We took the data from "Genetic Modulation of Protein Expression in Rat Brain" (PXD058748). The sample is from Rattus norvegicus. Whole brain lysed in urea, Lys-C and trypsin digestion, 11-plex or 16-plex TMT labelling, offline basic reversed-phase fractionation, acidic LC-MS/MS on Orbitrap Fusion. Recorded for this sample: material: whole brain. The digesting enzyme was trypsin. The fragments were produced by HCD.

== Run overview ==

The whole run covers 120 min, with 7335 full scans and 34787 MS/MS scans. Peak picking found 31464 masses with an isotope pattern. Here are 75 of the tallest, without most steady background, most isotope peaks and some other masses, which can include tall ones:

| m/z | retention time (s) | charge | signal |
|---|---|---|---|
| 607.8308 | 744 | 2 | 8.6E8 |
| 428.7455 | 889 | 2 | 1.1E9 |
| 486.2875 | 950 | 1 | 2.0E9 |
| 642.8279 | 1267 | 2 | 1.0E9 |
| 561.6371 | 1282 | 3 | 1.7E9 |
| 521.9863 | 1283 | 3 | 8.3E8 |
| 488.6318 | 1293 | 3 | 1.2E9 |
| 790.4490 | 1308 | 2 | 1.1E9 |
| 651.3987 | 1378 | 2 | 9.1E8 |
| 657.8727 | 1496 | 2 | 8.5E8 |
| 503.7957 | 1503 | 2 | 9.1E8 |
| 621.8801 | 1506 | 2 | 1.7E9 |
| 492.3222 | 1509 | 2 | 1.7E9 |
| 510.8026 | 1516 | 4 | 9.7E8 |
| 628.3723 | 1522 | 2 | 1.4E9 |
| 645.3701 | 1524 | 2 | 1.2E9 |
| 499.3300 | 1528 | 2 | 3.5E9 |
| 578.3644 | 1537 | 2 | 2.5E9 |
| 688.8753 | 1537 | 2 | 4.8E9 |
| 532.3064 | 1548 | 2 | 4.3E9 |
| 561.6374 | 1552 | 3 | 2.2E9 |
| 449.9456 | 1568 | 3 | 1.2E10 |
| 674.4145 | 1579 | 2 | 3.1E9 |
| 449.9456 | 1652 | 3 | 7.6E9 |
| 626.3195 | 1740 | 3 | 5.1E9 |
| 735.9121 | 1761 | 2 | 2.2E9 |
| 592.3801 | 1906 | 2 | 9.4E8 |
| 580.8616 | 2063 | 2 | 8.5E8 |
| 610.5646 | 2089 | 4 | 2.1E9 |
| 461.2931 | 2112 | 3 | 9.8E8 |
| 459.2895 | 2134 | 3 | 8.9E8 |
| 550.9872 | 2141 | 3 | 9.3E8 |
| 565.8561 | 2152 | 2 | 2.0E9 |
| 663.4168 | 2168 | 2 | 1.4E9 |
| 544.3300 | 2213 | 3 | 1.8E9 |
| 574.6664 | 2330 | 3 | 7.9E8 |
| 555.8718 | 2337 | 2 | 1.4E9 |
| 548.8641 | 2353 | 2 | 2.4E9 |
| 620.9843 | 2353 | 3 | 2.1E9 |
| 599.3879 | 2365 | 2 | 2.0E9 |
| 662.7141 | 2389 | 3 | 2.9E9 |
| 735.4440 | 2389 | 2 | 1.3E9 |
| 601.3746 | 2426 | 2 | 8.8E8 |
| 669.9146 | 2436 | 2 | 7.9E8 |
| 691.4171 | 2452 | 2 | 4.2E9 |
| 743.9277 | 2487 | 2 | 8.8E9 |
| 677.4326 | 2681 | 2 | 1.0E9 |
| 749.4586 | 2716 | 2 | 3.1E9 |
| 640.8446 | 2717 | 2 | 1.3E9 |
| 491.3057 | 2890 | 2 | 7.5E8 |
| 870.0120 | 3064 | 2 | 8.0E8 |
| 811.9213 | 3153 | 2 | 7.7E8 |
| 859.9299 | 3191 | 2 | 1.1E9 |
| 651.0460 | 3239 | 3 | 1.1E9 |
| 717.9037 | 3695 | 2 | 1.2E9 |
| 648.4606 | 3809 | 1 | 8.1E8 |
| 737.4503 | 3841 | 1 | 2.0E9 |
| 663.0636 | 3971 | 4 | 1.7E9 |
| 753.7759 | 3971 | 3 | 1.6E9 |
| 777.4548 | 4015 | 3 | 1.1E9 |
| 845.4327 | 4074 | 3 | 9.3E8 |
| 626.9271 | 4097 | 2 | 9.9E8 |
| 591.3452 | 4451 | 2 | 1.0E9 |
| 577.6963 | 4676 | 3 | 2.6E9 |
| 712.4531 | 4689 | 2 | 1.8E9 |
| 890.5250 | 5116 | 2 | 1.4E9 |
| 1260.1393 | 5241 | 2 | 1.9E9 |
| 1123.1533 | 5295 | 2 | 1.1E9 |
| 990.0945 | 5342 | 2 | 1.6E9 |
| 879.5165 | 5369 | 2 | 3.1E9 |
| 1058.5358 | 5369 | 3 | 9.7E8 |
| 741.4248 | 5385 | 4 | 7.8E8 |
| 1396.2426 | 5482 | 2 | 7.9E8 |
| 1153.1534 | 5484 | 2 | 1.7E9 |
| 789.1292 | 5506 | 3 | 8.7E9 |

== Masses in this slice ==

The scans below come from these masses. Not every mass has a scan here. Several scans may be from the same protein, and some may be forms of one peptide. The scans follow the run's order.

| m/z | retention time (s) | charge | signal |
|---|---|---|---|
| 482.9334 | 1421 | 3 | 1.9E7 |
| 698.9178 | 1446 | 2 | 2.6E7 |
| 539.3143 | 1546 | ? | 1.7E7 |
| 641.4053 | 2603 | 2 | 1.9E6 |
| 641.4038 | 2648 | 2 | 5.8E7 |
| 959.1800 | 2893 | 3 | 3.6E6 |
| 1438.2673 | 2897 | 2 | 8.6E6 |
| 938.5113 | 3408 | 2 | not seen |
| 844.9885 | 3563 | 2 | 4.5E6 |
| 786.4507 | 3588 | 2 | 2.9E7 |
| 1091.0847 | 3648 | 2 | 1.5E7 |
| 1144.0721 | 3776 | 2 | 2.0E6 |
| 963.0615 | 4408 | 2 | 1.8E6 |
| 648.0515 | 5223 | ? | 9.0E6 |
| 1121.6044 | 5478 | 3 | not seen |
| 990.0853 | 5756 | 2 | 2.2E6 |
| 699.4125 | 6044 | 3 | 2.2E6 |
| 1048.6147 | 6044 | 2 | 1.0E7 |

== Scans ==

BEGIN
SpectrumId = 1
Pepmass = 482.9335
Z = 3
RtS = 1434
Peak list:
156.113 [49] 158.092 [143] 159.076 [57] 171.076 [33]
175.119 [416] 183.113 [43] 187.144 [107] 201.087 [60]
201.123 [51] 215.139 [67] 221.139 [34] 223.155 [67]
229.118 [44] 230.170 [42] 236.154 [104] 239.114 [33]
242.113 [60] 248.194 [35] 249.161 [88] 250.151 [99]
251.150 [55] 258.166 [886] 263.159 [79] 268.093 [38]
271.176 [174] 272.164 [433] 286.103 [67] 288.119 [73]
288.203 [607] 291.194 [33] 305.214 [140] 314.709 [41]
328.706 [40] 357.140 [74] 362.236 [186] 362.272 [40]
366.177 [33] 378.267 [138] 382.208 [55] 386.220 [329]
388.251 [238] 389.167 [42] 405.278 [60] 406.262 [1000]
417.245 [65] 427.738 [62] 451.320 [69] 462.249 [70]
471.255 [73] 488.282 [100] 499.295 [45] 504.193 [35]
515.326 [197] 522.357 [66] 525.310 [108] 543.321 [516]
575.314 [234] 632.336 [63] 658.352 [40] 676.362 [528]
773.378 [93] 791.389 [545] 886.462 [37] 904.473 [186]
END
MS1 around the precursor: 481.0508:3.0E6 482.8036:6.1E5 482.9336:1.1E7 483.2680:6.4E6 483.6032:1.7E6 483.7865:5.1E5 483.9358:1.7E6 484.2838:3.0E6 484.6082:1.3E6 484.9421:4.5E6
Potential peptides:
* (+304.21)-THLDTSAELR: 99%
What each peak is: y1-NH3 = 158.092 | int SA = 159.076 | y1 = 175.119 | int AE = 201.087 | int LD-CO = 201.123 | int HL-CO = 223.155 | int LD = 229.118 | int HL = 251.150 | b2-H2O++ = 263.159 | y2-NH3 = 271.176 | b2++ = 272.164 | int SAE = 288.119 | y2 = 288.203 | intact tag = 305.214 | b3++ = 328.706 | int HLD = 366.177 | a1 = 378.267 | b4++ = 386.220 | int TSAE = 389.167 | b1 = 406.262 | y3 = 417.245 | b5-H2O++ = 427.738 | y4-NH3 = 471.255 | y4 = 488.282 | a2 = 515.326 | b2-H2O = 525.310 | b2 = 543.321 | y5 = 575.314 | y6-H2O = 658.352 | y6 = 676.362 | y7-H2O = 773.378 | y7 = 791.389 | y8-H2O = 886.462 | y8 = 904.473

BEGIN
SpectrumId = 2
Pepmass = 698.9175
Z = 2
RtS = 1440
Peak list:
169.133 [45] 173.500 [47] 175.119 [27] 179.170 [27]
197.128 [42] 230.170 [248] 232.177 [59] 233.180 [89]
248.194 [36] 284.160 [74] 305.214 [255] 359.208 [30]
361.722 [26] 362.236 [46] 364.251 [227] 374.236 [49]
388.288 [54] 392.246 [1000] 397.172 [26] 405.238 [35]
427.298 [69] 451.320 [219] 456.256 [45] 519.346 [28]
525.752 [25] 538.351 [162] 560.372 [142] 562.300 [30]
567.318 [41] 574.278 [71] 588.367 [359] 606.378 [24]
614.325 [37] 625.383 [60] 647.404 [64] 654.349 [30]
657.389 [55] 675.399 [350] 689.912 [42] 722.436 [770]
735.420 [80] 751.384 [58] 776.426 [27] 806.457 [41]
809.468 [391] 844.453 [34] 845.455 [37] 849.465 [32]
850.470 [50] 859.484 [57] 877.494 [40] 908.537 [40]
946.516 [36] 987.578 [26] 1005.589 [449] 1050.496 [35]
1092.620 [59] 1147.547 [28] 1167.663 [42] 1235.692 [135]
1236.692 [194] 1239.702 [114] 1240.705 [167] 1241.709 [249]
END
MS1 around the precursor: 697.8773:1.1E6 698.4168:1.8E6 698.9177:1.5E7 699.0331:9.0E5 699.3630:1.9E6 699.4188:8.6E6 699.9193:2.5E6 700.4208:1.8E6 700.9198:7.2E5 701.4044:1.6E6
Potential peptides:
* (+304.21)-SPSVPSSK(+304.21): 30%
* (+304.21)-SPSVSPSK(+304.21): 10%
What each peak is (best match): int VP-CO = 169.133 | int VP = 197.128 | int PSV = 284.160 | intact tag = 305.214 | y4++ = 361.722 | a1 = 364.251 | b1 = 392.246 | y1 = 451.320 | y2 = 538.351 | y3 = 625.383 | a4 = 647.404 | b4-H2O = 657.389 | b4 = 675.399 | p-H2O++ = 689.912 | y4 = 722.436 | b6 = 859.484 | y6 = 908.537 | b7 = 946.516 | y7-H2O = 987.578 | y7 = 1005.589

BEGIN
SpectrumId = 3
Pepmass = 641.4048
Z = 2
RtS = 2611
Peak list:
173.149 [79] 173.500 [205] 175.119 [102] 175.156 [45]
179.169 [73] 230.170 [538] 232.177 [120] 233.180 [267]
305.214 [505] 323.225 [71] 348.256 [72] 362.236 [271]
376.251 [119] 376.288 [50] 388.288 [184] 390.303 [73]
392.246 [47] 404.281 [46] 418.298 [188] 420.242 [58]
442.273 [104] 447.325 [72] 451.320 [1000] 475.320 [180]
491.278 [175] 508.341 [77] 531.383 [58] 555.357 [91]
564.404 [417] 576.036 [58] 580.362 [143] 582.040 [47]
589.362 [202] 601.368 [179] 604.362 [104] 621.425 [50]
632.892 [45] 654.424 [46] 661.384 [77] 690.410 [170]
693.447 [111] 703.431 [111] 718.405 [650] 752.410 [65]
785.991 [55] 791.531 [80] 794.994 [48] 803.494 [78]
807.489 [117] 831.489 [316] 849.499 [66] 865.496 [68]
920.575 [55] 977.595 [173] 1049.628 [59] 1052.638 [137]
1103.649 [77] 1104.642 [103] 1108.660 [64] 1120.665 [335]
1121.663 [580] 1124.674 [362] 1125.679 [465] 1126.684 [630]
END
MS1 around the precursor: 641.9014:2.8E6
Potential peptides:
* (+304.21)-ADLGGLK(+304.21): 80%
What each peak is: intact tag = 305.214 | a1 = 348.256 | b1 = 376.251 | y1 = 451.320 | b2 = 491.278 | y2 = 564.404 | b3 = 604.362 | y3 = 621.425 | p-NH3++ = 632.892 | b4 = 661.384 | a5 = 690.410 | b5 = 718.405 | y5 = 791.531 | a6 = 803.494 | b6 = 831.489

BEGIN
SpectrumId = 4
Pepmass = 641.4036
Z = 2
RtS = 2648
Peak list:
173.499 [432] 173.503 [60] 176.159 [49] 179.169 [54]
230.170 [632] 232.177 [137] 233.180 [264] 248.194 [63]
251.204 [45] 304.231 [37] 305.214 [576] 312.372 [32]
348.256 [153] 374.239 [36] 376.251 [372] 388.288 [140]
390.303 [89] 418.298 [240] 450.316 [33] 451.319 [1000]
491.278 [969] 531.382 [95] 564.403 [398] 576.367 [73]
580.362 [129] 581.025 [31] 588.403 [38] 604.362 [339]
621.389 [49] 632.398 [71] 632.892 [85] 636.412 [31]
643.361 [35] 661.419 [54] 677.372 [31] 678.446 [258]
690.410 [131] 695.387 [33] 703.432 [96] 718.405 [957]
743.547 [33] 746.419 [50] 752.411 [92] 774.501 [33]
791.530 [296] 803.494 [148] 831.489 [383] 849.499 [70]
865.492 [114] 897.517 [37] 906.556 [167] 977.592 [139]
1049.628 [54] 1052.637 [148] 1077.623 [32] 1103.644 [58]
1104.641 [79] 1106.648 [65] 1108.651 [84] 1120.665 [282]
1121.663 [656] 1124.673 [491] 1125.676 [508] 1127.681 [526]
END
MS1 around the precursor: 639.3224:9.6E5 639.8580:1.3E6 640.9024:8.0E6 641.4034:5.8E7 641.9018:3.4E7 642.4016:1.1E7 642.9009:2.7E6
Potential peptides:
* (+304.21)-ADLGGLK(+304.21): 50%
What each peak is: intact tag = 305.214 | a1 = 348.256 | b1 = 376.251 | y1 = 451.319 | b2 = 491.278 | y2 = 564.403 | a3 = 576.367 | b3 = 604.362 | p-H2O++ = 632.398 | p-NH3++ = 632.892 | y4-NH3 = 661.419 | y4 = 678.446 | a5 = 690.410 | b5 = 718.405 | y5-NH3 = 774.501 | y5 = 791.530 | a6 = 803.494 | b6 = 831.489 | y6 = 906.556

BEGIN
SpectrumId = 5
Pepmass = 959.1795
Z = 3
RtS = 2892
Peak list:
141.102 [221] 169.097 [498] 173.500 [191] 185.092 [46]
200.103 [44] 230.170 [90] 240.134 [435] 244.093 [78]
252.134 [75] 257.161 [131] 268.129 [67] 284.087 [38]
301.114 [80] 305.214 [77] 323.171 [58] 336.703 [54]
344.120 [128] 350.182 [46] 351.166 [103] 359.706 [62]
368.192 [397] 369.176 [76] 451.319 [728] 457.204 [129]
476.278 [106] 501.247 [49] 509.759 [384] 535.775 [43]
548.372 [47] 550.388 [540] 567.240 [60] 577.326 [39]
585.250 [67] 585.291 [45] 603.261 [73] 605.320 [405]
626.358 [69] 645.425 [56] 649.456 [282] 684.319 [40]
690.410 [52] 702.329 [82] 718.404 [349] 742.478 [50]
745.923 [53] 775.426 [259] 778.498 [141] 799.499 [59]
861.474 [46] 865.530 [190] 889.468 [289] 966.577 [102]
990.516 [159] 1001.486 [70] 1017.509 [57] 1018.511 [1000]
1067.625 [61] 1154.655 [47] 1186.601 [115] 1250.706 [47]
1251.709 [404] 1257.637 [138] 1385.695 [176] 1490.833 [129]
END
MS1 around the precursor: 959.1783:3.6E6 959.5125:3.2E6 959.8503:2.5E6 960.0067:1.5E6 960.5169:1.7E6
Potential peptides:
* (+304.21)-GNELGNEPAAQPAAPSTTSEVVK(+304.21): 99%
What each peak is: int PA-CO = 141.102 | int PA = 169.097 | int PS = 185.092 | int AQ = 200.103 | int PAA = 240.134 | int NE = 244.093 | int GNE = 301.114 | intact tag = 305.214 | int PAAQ = 368.192 | int EPAA = 369.176 | y1 = 451.319 | b2 = 476.278 | y2 = 550.388 | a3 = 577.326 | int PSTTSE = 603.261 | b3 = 605.320 | y9++ = 626.358 | y3 = 649.456 | a4 = 690.410 | b4 = 718.404 | y12++ = 745.923 | b5 = 775.426 | y4 = 778.498 | a6 = 861.474 | y5 = 865.530 | b6 = 889.468 | y6 = 966.577 | a7 = 990.516 | b7-NH3 = 1001.486 | b7 = 1018.511 | y7 = 1067.625 | y8 = 1154.655 | b9 = 1186.601 | y9 = 1251.709 | b10 = 1257.637 | b11 = 1385.695 | y12 = 1490.833

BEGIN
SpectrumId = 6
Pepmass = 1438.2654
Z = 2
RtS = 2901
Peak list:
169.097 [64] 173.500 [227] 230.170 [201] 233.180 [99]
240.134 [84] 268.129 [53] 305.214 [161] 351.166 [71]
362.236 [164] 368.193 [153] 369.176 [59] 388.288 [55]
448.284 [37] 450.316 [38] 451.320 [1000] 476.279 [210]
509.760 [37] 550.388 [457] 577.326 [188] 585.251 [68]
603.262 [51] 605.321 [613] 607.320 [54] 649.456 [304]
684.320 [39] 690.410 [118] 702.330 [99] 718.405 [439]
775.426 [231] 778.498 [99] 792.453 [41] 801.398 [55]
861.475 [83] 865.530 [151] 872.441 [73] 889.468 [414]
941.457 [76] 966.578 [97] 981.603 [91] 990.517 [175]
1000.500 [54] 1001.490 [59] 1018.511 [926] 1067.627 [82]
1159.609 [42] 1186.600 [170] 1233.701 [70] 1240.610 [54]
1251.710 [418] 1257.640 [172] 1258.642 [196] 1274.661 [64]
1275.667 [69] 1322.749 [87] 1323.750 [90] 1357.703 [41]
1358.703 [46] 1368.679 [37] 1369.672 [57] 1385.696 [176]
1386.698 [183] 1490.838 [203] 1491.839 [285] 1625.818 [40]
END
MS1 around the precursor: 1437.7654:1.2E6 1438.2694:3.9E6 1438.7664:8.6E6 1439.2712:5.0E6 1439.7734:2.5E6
Same neutral mass as scan 5, at another charge and at about the same time. Recurring here: that scan's y2, y3, y4, y5, y6, y7, y9 and y12.
Potential peptides:
* (+304.21)-GNELGNEPAAQPAAPSTTSEVVK(+304.21): 99%
What each peak is: int PA = 169.097 | int PAA = 240.134 | intact tag = 305.214 | b1 = 362.236 | int PAAQ = 368.193 | int EPAA = 369.176 | a2 = 448.284 | y1 = 451.320 | b2 = 476.279 | y2 = 550.388 | a3 = 577.326 | int PSTTSE = 603.262 | b3 = 605.321 | y3 = 649.456 | a4 = 690.410 | b4 = 718.405 | b5 = 775.426 | y4 = 778.498 | a6 = 861.475 | y5 = 865.530 | b6-NH3 = 872.441 | b6 = 889.468 | y6 = 966.578 | a7 = 990.517 | b7-H2O = 1000.500 | b7-NH3 = 1001.490 | b7 = 1018.511 | y7 = 1067.627 | b9 = 1186.600 | y9-H2O = 1233.701 | b10-NH3 = 1240.610 | y9 = 1251.710 | b10 = 1257.640 | b10 13C = 1258.642 | y10 = 1322.749 | y10 13C = 1323.750 | a11 = 1357.703 | a11 13C = 1358.703 | b11-NH3 = 1368.679 | b11-NH3 13C = 1369.672 | b11 = 1385.696 | b11 13C = 1386.698 | y12 = 1490.838 | y12 13C = 1491.839

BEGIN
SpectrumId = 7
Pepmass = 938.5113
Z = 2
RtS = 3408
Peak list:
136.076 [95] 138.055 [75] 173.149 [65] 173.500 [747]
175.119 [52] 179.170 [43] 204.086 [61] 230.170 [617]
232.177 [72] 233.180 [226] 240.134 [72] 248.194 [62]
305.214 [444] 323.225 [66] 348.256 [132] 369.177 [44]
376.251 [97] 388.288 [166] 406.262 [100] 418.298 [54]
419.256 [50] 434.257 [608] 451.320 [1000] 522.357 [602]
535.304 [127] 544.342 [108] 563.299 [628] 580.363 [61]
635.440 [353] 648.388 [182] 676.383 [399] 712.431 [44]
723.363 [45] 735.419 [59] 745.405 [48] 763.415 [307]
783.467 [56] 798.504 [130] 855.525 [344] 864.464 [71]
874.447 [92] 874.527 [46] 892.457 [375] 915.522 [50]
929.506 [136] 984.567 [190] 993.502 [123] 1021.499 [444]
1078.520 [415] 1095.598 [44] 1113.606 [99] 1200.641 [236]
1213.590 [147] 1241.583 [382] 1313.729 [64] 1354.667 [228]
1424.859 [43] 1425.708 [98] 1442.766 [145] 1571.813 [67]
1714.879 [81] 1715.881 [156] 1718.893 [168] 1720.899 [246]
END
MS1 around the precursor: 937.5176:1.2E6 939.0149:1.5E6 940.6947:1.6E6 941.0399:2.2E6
Potential peptides:
* (+304.21)-EELSEEGYLAK(+304.21): 99%
What each peak is: Imm-Y = 136.076 | intact tag = 305.214 | a1 = 406.262 | b1 = 434.257 | y1 = 451.320 | y2 = 522.357 | a2 = 535.304 | b2 = 563.299 | y3 = 635.440 | a3 = 648.388 | b3 = 676.383 | a4 = 735.419 | b4-H2O = 745.405 | b4 = 763.415 | y4 = 798.504 | y5 = 855.525 | a5 = 864.464 | b5-H2O = 874.447 | b5 = 892.457 | p-H2O++ = 929.506 | y6 = 984.567 | a6 = 993.502 | b6 = 1021.499 | b7 = 1078.520 | y7-H2O = 1095.598 | y7 = 1113.606 | y8 = 1200.641 | a8 = 1213.590 | b8 = 1241.583 | y9 = 1313.729 | b9 = 1354.667 | b10 = 1425.708 | y10 = 1442.766

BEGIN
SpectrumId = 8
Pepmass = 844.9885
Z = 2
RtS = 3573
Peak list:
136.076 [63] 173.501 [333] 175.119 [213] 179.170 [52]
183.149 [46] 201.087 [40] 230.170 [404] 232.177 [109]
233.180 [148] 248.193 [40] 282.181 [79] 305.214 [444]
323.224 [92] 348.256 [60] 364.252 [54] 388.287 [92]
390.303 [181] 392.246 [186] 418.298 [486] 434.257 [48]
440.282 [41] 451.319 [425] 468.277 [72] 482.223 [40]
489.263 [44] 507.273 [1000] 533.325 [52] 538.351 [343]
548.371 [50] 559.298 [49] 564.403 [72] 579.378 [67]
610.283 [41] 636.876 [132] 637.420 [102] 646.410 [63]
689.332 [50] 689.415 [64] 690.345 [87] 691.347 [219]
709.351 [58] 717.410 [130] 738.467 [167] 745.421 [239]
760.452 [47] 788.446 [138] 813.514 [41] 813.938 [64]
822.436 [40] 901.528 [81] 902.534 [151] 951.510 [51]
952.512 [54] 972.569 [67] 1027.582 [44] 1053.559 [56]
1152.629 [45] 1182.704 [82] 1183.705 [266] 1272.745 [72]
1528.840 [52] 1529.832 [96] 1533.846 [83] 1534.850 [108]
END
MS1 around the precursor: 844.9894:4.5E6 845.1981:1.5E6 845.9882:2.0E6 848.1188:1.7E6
Potential peptides:
* (+304.21)-SDPLAYTVSK(+304.21): 99%
What each peak is: Imm-Y = 136.076 | int PLA = 282.181 | intact tag = 305.214 | a1 = 364.252 | b1 = 392.246 | y1 = 451.319 | b2-H2O = 489.263 | b2 = 507.273 | y2 = 538.351 | y3 = 637.420 | a4 = 689.415 | b4 = 717.410 | y4 = 738.467 | a5 = 760.452 | b5 = 788.446 | y5 = 901.528 | b6 = 951.510 | b6 13C = 952.512 | y6 = 972.569 | y8 = 1182.704

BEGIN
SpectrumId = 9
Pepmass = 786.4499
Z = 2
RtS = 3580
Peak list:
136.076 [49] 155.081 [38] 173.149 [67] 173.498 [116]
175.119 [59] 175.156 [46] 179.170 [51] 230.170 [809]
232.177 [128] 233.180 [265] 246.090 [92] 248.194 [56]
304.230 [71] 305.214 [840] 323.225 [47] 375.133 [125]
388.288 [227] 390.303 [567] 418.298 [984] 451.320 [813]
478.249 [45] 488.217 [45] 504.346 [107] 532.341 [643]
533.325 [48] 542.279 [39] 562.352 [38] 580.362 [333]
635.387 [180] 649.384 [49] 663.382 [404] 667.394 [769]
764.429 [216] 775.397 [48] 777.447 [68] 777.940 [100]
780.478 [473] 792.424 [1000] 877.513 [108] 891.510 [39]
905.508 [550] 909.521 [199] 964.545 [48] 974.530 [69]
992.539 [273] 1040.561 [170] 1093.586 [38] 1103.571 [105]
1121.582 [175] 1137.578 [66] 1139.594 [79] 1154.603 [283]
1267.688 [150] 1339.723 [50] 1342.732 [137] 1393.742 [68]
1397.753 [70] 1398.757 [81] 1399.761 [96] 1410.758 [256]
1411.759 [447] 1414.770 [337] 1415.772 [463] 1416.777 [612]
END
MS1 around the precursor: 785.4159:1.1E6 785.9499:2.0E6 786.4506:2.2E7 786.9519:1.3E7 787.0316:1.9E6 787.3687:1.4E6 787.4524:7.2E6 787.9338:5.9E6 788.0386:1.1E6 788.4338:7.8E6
Potential peptides:
* (+304.21)-LNMELSEK(+304.21): 99%
What each peak is: int NM = 246.090 | intact tag = 305.214 | int NME = 375.133 | a1 = 390.303 | b1 = 418.298 | y1 = 451.320 | int NMEL = 488.217 | a2 = 504.346 | b2 = 532.341 | y2-H2O = 562.352 | y2 = 580.362 | a3 = 635.387 | y3-H2O = 649.384 | b3 = 663.382 | y3 = 667.394 | a4 = 764.429 | b4-NH3 = 775.397 | p-H2O++ = 777.447 | p-NH3++ = 777.940 | y4 = 780.478 | b4 = 792.424 | a5 = 877.513 | y5-H2O = 891.510 | b5 = 905.508 | y5 = 909.521 | a6 = 964.545 | b6-H2O = 974.530 | b6 = 992.539 | y6 = 1040.561 | a7 = 1093.586 | b7-H2O = 1103.571 | b7 = 1121.582 | y7-NH3 = 1137.578 | y7 = 1154.603

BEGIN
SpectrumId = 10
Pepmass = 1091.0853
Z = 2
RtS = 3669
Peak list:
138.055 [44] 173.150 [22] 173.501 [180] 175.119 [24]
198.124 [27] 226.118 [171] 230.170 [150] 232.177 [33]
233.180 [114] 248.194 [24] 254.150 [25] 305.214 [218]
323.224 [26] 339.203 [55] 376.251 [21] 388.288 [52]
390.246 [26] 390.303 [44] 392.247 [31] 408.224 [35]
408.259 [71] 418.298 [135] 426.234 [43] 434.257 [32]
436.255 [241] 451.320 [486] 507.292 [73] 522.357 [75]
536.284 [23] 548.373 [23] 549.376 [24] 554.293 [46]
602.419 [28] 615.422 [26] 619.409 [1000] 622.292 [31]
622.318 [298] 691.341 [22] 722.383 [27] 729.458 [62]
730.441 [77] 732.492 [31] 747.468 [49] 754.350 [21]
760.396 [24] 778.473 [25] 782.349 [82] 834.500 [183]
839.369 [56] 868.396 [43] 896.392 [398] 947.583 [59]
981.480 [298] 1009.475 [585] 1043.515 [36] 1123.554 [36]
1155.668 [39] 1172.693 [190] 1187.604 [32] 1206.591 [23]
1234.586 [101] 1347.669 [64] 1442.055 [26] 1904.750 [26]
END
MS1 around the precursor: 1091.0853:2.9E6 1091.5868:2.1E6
Potential peptides:
* (+304.21)-MADC(+57.02)GGLPQISQPAK(+304.21): 99%
What each peak is: int PQ-CO = 198.124 | int PQ = 226.118 | intact tag = 305.214 | int LPQ = 339.203 | a1 = 408.259 | int PQIS = 426.234 | b1 = 436.255 | y1 = 451.320 | b2 = 507.292 | y2 = 522.357 | int PQISQ = 554.293 | y3 = 619.409 | b3 = 622.318 | y4-H2O = 729.458 | y4-NH3 = 730.441 | y4 = 747.468 | a4 = 754.350 | b4 = 782.349 | y5 = 834.500 | b5 = 839.369 | a6 = 868.396 | b6 = 896.392 | y6 = 947.583 | a7 = 981.480 | b7 = 1009.475 | y8-NH3 = 1155.668 | y8 = 1172.693 | a9 = 1206.591 | b9 = 1234.586 | b10 = 1347.669

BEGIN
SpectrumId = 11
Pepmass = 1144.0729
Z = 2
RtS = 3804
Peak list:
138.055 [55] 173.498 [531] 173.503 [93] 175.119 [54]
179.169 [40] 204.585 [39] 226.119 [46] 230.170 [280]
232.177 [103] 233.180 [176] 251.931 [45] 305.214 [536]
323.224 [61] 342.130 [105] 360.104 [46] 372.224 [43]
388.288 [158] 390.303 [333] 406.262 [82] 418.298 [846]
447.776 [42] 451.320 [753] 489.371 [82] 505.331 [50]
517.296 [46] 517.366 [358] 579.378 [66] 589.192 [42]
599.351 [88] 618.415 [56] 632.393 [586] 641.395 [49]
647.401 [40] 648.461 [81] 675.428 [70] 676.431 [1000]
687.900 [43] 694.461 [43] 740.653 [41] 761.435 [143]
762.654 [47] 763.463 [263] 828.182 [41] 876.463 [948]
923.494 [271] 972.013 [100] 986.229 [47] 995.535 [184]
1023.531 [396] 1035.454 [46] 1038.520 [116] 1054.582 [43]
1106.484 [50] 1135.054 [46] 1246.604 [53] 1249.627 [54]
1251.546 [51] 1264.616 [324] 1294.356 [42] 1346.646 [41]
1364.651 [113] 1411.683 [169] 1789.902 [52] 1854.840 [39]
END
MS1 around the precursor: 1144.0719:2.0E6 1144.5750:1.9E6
Potential peptides:
* (+304.21)-LVDEDFPEDC(+57.02)SPQK(+304.21): 99%
What each peak is: int PQ = 226.119 | intact tag = 305.214 | int PED = 342.130 | int DED = 360.104 | a1 = 390.303 | b1 = 418.298 | y1 = 451.320 | a2 = 489.371 | b2 = 517.366 | y2 = 579.378 | int PEDC(+57.02)S = 589.192 | b3 = 632.393 | y3 = 676.431 | b4 = 761.435 | y4 = 763.463 | b5 = 876.463 | y5 = 923.494 | a6 = 995.535 | b6 = 1023.531 | y6 = 1038.520 | y8-H2O = 1246.604 | b8 = 1249.627 | y8 = 1264.616 | b9-H2O = 1346.646 | b9 = 1364.651 | y9 = 1411.683

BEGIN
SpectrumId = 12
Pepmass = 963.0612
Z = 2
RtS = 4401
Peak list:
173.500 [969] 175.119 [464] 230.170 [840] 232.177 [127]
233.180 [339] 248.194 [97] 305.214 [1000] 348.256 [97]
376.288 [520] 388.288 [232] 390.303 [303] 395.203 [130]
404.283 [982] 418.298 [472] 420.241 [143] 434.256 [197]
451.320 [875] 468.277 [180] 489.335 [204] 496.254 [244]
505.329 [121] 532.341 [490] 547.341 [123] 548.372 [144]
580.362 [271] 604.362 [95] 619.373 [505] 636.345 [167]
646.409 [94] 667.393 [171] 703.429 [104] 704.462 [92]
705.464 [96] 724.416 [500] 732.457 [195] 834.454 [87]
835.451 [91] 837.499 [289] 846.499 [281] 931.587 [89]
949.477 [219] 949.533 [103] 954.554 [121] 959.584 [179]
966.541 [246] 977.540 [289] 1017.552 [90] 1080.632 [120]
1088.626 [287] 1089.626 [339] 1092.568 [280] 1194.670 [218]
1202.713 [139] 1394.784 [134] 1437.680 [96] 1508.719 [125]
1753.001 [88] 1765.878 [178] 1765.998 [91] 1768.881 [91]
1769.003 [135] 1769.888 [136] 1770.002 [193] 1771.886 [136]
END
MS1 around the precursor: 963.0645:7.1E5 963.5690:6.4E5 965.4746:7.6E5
Potential peptides:
* (+304.21)-VQSLNIEIGSEK(+304.21): 99%
What each peak is: intact tag = 305.214 | a1 = 376.288 | b1 = 404.283 | y1 = 451.320 | b2 = 532.341 | y2 = 580.362 | b3 = 619.373 | y3 = 667.393 | a4 = 704.462 | y4 = 724.416 | b4 = 732.457 | y5 = 837.499 | b5 = 846.499 | a6 = 931.587 | p-NH3++ = 954.554 | b6 = 959.584 | y6 = 966.541 | b7 = 1088.626 | b7 13C = 1089.626

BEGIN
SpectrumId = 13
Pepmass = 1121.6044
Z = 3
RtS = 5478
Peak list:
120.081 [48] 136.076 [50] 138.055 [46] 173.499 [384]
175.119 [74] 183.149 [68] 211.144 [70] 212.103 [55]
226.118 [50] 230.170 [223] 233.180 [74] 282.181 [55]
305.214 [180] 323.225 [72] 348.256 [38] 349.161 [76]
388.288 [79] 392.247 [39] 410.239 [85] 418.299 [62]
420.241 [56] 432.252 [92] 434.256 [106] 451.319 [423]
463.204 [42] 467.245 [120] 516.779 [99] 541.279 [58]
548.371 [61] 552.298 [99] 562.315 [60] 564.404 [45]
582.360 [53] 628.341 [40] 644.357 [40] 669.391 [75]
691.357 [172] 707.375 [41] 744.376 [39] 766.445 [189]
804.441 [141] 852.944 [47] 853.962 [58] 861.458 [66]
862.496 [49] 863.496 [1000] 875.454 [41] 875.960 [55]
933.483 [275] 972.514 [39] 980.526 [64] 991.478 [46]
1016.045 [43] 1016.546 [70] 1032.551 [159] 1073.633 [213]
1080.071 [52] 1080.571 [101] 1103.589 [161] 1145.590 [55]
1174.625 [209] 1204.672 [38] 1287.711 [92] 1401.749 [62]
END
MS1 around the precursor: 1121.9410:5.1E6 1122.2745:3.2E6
Potential peptides:
* (+304.21)-EQELEVAAINPNHPLAQMPLPPSMK(+304.21): 99%
What each peak is: int PL-CO = 183.149 | int PL = 211.144 | int NP = 212.103 | int PLA = 282.181 | intact tag = 305.214 | int PNH = 349.161 | int PLAQ = 410.239 | y5++ = 432.252 | b1 = 434.256 | y1 = 451.319 | int NPNH = 463.204 | int PLAQM = 541.279 | b2 = 562.315 | y2 = 582.360 | y3 = 669.391 | b3 = 691.357 | y4 = 766.445 | b4 = 804.441 | y5 = 863.496 | b13++ = 875.454 | b13++ 13C = 875.960 | b5 = 933.483 | b15++ = 980.526 | b16++ = 1016.045 | b16++ 13C = 1016.546 | b6 = 1032.551 | y7 = 1073.633 | b17++ = 1080.071 | b17++ 13C = 1080.571 | b7 = 1103.589 | b18++ = 1145.590 | b8 = 1174.625 | y8 = 1204.672 | b9 = 1287.711 | b10 = 1401.749

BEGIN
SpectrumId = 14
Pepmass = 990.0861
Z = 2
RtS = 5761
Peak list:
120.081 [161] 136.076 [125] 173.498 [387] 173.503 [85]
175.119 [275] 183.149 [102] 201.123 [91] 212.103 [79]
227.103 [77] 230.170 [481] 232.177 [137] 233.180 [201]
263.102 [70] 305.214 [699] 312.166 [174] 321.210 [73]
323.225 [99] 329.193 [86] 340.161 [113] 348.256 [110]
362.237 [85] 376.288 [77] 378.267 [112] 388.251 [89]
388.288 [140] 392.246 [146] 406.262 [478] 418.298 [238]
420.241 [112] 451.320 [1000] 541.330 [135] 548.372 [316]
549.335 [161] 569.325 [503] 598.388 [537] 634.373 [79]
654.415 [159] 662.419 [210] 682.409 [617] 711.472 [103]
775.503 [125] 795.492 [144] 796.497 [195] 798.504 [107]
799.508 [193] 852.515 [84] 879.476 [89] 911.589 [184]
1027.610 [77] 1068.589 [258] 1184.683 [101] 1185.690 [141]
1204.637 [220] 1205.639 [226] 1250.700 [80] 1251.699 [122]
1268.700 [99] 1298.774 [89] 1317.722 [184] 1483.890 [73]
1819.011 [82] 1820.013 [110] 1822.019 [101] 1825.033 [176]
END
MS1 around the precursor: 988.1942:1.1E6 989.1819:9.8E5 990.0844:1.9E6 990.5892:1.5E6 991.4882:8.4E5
Potential peptides:
* (+304.21)-TYLLGTDLSIFK(+304.21): 99%
What each peak is: Imm-F = 120.081 | Imm-Y = 136.076 | int LS = 201.123 | intact tag = 305.214 | a1 = 378.267 | b1 = 406.262 | y1 = 451.320 | a2 = 541.330 | b2 = 569.325 | y2 = 598.388 | a3 = 654.415 | b3 = 682.409 | y3 = 711.472 | b4 = 795.492 | y4 = 798.504 | b5 = 852.515 | y5 = 911.589 | b7 = 1068.589 | y8 = 1184.683 | y8 13C = 1185.690 | b9-H2O = 1250.700 | b9-H2O 13C = 1251.699 | b9 = 1268.700

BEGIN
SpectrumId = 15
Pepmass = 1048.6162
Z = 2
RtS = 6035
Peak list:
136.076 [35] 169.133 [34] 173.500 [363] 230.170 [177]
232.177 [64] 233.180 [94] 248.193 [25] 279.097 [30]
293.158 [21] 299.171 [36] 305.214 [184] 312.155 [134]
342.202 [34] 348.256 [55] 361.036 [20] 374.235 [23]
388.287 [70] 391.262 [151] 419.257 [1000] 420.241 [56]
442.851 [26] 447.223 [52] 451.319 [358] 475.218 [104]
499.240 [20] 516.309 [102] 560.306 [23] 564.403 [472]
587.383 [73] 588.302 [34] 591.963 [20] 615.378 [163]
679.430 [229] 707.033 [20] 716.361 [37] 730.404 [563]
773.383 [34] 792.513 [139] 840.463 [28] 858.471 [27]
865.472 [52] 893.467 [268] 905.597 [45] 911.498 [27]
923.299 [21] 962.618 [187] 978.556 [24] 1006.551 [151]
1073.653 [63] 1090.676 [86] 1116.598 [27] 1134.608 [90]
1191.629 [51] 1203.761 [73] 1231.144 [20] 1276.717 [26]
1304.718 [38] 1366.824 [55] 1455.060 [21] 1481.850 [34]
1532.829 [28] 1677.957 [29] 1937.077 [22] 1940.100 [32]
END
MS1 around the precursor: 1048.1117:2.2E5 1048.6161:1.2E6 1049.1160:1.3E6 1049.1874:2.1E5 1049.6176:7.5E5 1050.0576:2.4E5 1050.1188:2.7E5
Potential peptides:
* (+304.21)-NPVDYIQGLLDLK(+304.21): 99%
What each peak is: Imm-Y = 136.076 | int DY = 279.097 | int IQG = 299.171 | intact tag = 305.214 | int PVD = 312.155 | int LLD = 342.202 | a1 = 391.262 | b1 = 419.257 | y1 = 451.319 | int PVDY = 475.218 | b2 = 516.309 | y2 = 564.403 | a3 = 587.383 | int PVDYI = 588.302 | b3 = 615.378 | y3 = 679.430 | int PVDYIQ = 716.361 | b4 = 730.404 | y4 = 792.513 | a5 = 865.472 | b5 = 893.467 | y5 = 905.597 | y6 = 962.618 | a6 = 978.556 | b6 = 1006.551 | y7-NH3 = 1073.653 | y7 = 1090.676 | b7-H2O = 1116.598 | b7 = 1134.608 | b8 = 1191.629 | y8 = 1203.761 | a9 = 1276.717 | b9 = 1304.718 | y9 = 1366.824 | y10 = 1481.850 | b11 = 1532.829 | y12 = 1677.957

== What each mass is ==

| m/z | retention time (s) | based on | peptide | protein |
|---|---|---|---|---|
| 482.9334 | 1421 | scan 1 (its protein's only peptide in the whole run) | (+304.21)-THLDTSAELR | Ppfia2 (rests on one peptide) |
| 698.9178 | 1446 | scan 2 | (+304.21)-SPSVPSSK(+304.21) (only a guess) | - |
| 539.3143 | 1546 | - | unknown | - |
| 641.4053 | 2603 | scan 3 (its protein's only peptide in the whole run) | (+304.21)-ADLGGLK(+304.21) (uncertain) | Krt83 (or a close relative), a contaminant, if the peptide is right (rests on one peptide) |
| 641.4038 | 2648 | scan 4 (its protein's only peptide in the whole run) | (+304.21)-ADLGGLK(+304.21) (uncertain) | Krt83 (or a close relative), a contaminant, if the peptide is right (rests on one peptide) |
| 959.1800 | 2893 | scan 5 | (+304.21)-GNELGNEPAAQPAAPSTTSEVVK(+304.21) | Pitpnm1 |
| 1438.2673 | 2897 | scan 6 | (+304.21)-GNELGNEPAAQPAAPSTTSEVVK(+304.21) | Pitpnm1 |
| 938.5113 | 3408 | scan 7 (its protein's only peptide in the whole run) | (+304.21)-EELSEEGYLAK(+304.21) | Dnmt1 (rests on one peptide) |
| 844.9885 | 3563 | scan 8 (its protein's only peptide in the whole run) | (+304.21)-SDPLAYTVSK(+304.21) | Smyd3 (rests on one peptide) |
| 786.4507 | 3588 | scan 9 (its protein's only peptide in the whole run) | (+304.21)-LNMELSEK(+304.21) | Erp29 (rests on one peptide) |
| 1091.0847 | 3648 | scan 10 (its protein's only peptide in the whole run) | (+304.21)-MADC(+57.02)GGLPQISQPAK(+304.21) | Ndrg1 (rests on one peptide) |
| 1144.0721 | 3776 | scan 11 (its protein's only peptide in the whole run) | (+304.21)-LVDEDFPEDC(+57.02)SPQK(+304.21) | Rimoc1 (rests on one peptide) |
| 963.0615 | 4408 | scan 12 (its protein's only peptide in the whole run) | (+304.21)-VQSLNIEIGSEK(+304.21) | Trip11 (rests on one peptide) |
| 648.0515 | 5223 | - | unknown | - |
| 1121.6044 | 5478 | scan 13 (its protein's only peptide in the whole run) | (+304.21)-EQELEVAAINPNHPLAQMPLPPSMK(+304.21) | Rptor (rests on one peptide) |
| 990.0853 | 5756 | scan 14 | (+304.21)-TYLLGTDLSIFK(+304.21) | Vps50 |
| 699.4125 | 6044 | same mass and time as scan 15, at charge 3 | (+304.21)-NPVDYIQGLLDLK(+304.21) | Cul3 |
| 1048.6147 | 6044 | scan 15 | (+304.21)-NPVDYIQGLLDLK(+304.21) | Cul3 |